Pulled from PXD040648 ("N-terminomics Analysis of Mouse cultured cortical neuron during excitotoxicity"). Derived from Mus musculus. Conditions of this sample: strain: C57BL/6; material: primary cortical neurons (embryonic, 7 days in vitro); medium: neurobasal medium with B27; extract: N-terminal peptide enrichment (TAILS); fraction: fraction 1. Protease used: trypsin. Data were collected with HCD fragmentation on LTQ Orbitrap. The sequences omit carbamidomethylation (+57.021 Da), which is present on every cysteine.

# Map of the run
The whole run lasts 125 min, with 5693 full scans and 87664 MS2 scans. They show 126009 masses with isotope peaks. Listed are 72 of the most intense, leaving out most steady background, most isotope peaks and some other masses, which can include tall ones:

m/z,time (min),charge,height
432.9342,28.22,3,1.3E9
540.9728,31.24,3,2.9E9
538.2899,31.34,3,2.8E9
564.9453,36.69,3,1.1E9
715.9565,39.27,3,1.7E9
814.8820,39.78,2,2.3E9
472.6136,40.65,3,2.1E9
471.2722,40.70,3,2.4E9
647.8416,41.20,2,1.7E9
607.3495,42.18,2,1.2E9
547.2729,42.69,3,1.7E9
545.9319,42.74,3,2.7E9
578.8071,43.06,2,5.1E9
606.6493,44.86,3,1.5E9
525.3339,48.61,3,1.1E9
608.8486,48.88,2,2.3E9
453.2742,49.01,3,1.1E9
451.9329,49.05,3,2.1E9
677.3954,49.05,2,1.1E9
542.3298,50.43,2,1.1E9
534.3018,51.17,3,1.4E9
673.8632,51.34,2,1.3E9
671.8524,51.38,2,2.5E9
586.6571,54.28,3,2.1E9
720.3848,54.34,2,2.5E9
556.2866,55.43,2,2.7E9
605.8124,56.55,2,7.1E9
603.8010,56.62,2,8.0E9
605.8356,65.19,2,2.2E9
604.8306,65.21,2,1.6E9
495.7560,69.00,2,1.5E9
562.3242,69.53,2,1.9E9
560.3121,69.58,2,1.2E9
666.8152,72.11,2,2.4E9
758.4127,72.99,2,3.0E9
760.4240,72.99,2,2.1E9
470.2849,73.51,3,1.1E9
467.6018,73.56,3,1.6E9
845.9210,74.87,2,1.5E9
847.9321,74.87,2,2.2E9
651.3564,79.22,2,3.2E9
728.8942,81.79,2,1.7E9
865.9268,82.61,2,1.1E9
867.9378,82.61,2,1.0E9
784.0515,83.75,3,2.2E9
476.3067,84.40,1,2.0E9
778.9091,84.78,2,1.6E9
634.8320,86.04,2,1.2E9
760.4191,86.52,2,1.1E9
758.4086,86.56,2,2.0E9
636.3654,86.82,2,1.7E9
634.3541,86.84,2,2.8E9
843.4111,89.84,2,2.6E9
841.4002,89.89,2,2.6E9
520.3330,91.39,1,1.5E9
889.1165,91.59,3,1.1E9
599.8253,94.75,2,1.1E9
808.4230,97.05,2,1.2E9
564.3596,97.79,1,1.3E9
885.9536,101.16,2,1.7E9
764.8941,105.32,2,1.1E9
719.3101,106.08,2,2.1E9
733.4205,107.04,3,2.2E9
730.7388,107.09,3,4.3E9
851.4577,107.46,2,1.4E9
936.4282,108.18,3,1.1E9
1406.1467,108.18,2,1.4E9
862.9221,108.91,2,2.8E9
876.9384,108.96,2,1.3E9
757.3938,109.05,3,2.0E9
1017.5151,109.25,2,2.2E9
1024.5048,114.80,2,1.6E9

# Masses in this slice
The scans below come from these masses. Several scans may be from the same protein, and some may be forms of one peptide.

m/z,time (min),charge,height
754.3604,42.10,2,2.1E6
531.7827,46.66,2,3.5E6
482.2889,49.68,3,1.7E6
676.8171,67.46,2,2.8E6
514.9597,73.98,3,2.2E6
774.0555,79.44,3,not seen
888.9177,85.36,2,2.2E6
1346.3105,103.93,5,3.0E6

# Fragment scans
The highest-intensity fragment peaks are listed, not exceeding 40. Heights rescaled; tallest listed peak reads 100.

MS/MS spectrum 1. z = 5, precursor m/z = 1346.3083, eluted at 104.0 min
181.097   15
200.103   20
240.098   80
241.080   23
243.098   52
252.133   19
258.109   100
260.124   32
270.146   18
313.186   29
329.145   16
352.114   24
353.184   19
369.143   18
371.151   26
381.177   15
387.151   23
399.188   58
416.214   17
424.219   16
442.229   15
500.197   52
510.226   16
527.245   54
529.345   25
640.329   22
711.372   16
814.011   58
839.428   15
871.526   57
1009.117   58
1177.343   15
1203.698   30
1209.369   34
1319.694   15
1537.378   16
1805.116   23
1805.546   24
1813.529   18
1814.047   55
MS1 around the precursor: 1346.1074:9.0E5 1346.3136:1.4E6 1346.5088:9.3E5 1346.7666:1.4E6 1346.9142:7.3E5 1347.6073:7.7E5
Fragment ions: none
Candidates: unassigned

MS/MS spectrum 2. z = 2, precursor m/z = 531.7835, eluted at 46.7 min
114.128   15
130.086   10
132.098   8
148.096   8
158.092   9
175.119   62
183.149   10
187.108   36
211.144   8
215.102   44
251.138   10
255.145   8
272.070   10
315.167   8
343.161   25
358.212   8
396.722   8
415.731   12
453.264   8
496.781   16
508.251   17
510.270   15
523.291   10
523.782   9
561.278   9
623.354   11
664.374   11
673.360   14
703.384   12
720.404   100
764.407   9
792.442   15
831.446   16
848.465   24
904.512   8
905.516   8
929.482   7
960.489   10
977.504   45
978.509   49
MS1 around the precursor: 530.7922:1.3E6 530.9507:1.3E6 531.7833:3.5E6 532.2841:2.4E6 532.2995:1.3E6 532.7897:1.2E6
Fragment ions: 175.119 = y1 +R, 510.270 = y4 +FST, 623.354 = y5 +I, 720.404 = y6 +P, 848.465 = y7 +Q, 977.504 = y8 +E, 215.102 = b2 +[Dimethyl]-GE, 343.161 = b3 +Q, 158.092 = y1-17, 703.384 = y6-17, 831.446 = y7-17, 415.731 = y7-18(2+), 960.489 = y8-17, 187.108 = a2, 315.167 = a3, 183.149 = int(PI-28), 211.144 = int(PI), 358.212 = int(PIF), 978.509 = y8 iso1
Candidates:
1. [Dimethyl]-GEQPIFSTR	90%

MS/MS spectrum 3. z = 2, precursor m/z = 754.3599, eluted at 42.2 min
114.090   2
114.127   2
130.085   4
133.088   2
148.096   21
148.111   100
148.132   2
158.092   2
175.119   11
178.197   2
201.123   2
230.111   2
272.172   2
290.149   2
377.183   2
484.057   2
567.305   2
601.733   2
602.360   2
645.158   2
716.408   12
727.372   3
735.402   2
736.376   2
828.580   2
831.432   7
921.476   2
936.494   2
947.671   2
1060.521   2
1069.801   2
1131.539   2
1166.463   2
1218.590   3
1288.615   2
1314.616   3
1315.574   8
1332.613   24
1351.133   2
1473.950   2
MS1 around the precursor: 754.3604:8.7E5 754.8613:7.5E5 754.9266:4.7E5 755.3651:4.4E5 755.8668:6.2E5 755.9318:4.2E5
Fragment ions: 175.119 = y1 +R, 602.360 = y5, 716.408 = y6 +N, 831.432 = y7 +D, 1060.521 = y9 +ND, 1131.539 = y10 +A, 1218.590 = y11 +S, 1332.613 = y12 +N, 290.149 = b2 +[Dimethyl]-FN, 377.183 = b3 +S, 158.092 = y1-17, 1314.616 = y12-18, 1315.574 = b12-18, 148.111 = a1, 201.123 = int(VT)
Candidates:
1. [Dimethyl]-FNSANDDNVTQVR	90%

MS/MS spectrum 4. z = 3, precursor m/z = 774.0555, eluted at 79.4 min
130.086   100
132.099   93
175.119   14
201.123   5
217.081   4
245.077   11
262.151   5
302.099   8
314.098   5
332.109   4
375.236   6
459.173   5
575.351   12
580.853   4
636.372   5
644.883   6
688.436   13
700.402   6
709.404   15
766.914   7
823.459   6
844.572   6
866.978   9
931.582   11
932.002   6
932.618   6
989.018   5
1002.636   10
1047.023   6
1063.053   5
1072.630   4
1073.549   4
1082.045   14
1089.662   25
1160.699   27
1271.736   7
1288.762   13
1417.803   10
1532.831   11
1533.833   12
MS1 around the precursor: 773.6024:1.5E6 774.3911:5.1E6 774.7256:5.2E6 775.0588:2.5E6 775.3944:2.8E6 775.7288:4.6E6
Fragment ions: 175.119 = y1 +R, 262.151 = y2 +S, 375.236 = y3 +L, 575.351 = y5 +SL, 688.436 = y6 +L, 1002.636 = y9 +ASK[Dimethyl], 1089.662 = y10 +S, 1160.699 = y11 +A, 580.853 = y11(2+), 1288.762 = y12 +Q, 644.883 = y12(2+), 1417.803 = y13 +E, 709.404 = y13(2+), 1532.831 = y14 +D, 766.914 = y14(2+), 823.459 = y15(2+) +L, 866.978 = y16(2+) +S, 989.018 = y18(2+) +DE, 1082.045 = y20(2+) +AD, 459.173 = b4, 1072.630 = y10-17, 1271.736 = y12-17, 636.372 = y12-17(2+), 700.402 = y13-18(2+), 130.086 = a1, 201.123 = a2, 217.081 = int(ES), 245.077 = int(DE), 302.099 = int(ADD), 314.098 = int(DES-18), 332.109 = int(DES), 1533.833 = y14 iso1
Candidates:
1. [Dimethyl]-EADDESLDEQASASK[Dimethyl]LSLLSR	90%

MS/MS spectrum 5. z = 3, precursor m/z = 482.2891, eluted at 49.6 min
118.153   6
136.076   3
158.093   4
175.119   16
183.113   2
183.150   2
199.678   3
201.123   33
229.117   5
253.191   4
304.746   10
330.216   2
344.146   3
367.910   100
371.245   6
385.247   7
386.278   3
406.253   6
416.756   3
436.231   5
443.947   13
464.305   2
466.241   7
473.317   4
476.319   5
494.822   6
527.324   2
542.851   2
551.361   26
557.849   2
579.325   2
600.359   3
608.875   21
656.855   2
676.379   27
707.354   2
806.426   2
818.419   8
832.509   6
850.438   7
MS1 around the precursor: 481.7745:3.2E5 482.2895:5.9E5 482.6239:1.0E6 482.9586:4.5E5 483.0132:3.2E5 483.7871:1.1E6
Fragment ions: 175.119 = y1 +R, 466.241 = y3 +YQ, 579.325 = y4 +I, 676.379 = y5 +P, 832.509 = y6 +K[Dimethyl], 416.756 = y6(2+), 494.822 = y7(2+) +K[Dimethyl], 551.361 = y8(2+) +L, 367.910 = y8(3+), 608.875 = y9(2+) +D, 406.253 = y9(3+), 443.947 = y10(3+) +L, 229.117 = b2 +DL, 344.146 = b3 +D, 385.247 = b6(2+) +LK[Dimethyl]K[Dimethyl], 158.093 = y1-17, 542.851 = y8-17(2+), 600.359 = y9-17(2+), 201.123 = a2, 136.076 = imm(Y)
Candidates:
1. DLDLK[Dimethyl]K[Dimethyl]PIYQR	90%

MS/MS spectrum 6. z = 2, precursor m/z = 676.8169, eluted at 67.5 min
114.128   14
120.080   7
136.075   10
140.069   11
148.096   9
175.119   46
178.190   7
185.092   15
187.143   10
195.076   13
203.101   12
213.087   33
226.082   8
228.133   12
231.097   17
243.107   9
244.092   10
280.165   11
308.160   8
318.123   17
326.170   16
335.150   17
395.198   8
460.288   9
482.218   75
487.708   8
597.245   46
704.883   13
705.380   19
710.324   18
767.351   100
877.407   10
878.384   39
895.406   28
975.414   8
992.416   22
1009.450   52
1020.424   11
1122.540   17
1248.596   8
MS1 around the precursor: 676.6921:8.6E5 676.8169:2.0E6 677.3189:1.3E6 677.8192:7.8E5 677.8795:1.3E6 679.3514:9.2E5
Fragment ions: 175.119 = y1 +R, 335.150 = y2 +C, 482.218 = y3 +F, 597.245 = y4 +D, 710.324 = y5 +L, 767.351 = y6 +G, 895.406 = y7 +Q, 1009.450 = y8 +N, 1122.540 = y9 +L, 231.097 = b2 +ET, 318.123 = y2-17, 877.407 = y7-18, 878.384 = y7-17, 992.416 = y8-17, 213.087 = b2-18, 326.170 = b3-18, 203.101 = a2, 228.133 = int(LN), 243.107 = int(NQ), 120.080 = imm(F)
Candidates:
1. ETLNQGLDFCR	99%

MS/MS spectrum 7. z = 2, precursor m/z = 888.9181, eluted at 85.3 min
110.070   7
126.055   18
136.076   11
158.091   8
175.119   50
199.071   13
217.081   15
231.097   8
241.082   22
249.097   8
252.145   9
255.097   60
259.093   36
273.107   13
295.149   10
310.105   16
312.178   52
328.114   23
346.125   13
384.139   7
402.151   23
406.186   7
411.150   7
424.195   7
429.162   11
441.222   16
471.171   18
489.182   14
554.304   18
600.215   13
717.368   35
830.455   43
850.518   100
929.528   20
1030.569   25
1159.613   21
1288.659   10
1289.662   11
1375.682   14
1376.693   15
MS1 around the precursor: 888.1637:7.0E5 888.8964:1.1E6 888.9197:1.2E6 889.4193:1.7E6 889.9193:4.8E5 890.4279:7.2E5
Fragment ions: 175.119 = y1 +R, 312.178 = y2 +H, 441.222 = y3 +E, 554.304 = y4 +I, 717.368 = y5 +Y, 830.455 = y6 +L, 929.528 = y7 +V, 1030.569 = y8 +T, 1159.613 = y9 +E, 1288.659 = y10 +E, 1375.682 = y11 +S, 273.107 = b2 +[Acetyl]-TE, 402.151 = b3 +E, 489.182 = b4 +S, 158.091 = y1-17, 295.149 = y2-17, 424.195 = y3-17, 255.097 = b2-18, 384.139 = b3-18, 471.171 = b4-18, 600.215 = b5-18, 199.071 = int(ES-18), 217.081 = int(ES), 231.097 = int(ET), 241.082 = int(EE-18), 259.093 = int(EE), 328.114 = int(EES-18), 346.125 = int(EES), 110.070 = imm(H), 136.076 = imm(Y), 1289.662 = y10 iso1, 1376.693 = y11 iso1
Candidates:
1. [Acetyl]-TEESEETVLYIEHR	99%

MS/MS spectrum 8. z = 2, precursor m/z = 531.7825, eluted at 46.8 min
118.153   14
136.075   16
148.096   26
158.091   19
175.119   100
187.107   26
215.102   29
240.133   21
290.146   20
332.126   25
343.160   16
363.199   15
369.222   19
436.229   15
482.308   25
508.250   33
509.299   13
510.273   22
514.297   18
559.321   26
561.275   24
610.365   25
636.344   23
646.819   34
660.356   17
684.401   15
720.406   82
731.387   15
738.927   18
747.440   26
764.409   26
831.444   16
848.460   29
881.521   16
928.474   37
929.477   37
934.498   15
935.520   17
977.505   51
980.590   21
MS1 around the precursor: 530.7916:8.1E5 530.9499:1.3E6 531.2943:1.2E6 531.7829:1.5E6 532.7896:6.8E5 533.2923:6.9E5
Same precursor as scan 2 and at about the same time. Recurring here: scan 2's b2, b3, y1, y4, y6, y7 and y8.
Fragment ions: 175.119 = y1 +R, 363.199 = y3 +ST, 510.273 = y4 +F, 720.406 = y6 +PI, 848.460 = y7 +Q, 977.505 = y8 +E, 215.102 = b2 +[Dimethyl]-GE, 343.160 = b3 +Q, 158.091 = y1-17, 831.444 = y7-17, 187.107 = a2
Candidates:
1. [Dimethyl]-GEQPIFSTR	90%

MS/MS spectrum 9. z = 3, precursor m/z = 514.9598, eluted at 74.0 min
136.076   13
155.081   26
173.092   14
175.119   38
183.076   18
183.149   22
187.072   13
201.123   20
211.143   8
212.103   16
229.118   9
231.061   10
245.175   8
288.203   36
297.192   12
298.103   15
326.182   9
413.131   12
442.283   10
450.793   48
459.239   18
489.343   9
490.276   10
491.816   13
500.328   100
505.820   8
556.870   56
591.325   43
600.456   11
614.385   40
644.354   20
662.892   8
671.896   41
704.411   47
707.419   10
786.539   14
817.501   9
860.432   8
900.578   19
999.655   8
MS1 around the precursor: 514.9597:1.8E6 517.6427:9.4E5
Fragment ions: 175.119 = y1 +R, 600.456 = y4 +LK[Dimethyl]K[Dimethyl], 786.539 = y5 +W, 900.578 = y6 +N, 450.793 = y6(2+), 999.655 = y7 +V, 500.328 = y7(2+), 556.870 = y8(2+) +I, 614.385 = y9(2+) +D, 671.896 = y10(2+) +D, 707.419 = y11(2+) +A, 442.283 = y6-17(2+), 491.816 = y7-17(2+), 662.892 = y10-18(2+), 183.076 = b2-18, 298.103 = b3-18, 413.131 = b4-18, 173.092 = a2, 187.072 = int(AD), 201.123 = int(DI-28), 229.118 = int(DI), 231.061 = int(DD)
Candidates:
1. EADDIVNWLK[Dimethyl]K[Dimethyl]R	90%

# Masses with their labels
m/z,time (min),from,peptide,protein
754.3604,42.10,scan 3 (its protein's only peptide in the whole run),[Dimethyl]-FNSANDDNVTQVR,"CAT of Bos taurus, a contaminant (rests on one peptide)"
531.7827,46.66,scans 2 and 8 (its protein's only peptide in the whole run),[Dimethyl]-GEQPIFSTR,Homer1 (rests on one peptide)
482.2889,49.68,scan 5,DLDLK[Dimethyl]K[Dimethyl]PIYQR,Mat2a
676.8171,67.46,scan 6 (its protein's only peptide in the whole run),ETLNQGLDFCR,Lss (rests on one peptide)
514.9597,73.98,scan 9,EADDIVNWLK[Dimethyl]K[Dimethyl]R,P4hb
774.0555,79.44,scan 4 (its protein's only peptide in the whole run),[Dimethyl]-EADDESLDEQASASK[Dimethyl]LSLLSR,Cdc42ep4 (rests on one peptide)
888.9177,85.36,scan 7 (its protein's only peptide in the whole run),[Acetyl]-TEESEETVLYIEHR,Znf574 (rests on one peptide)
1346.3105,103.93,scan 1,unlabelled,-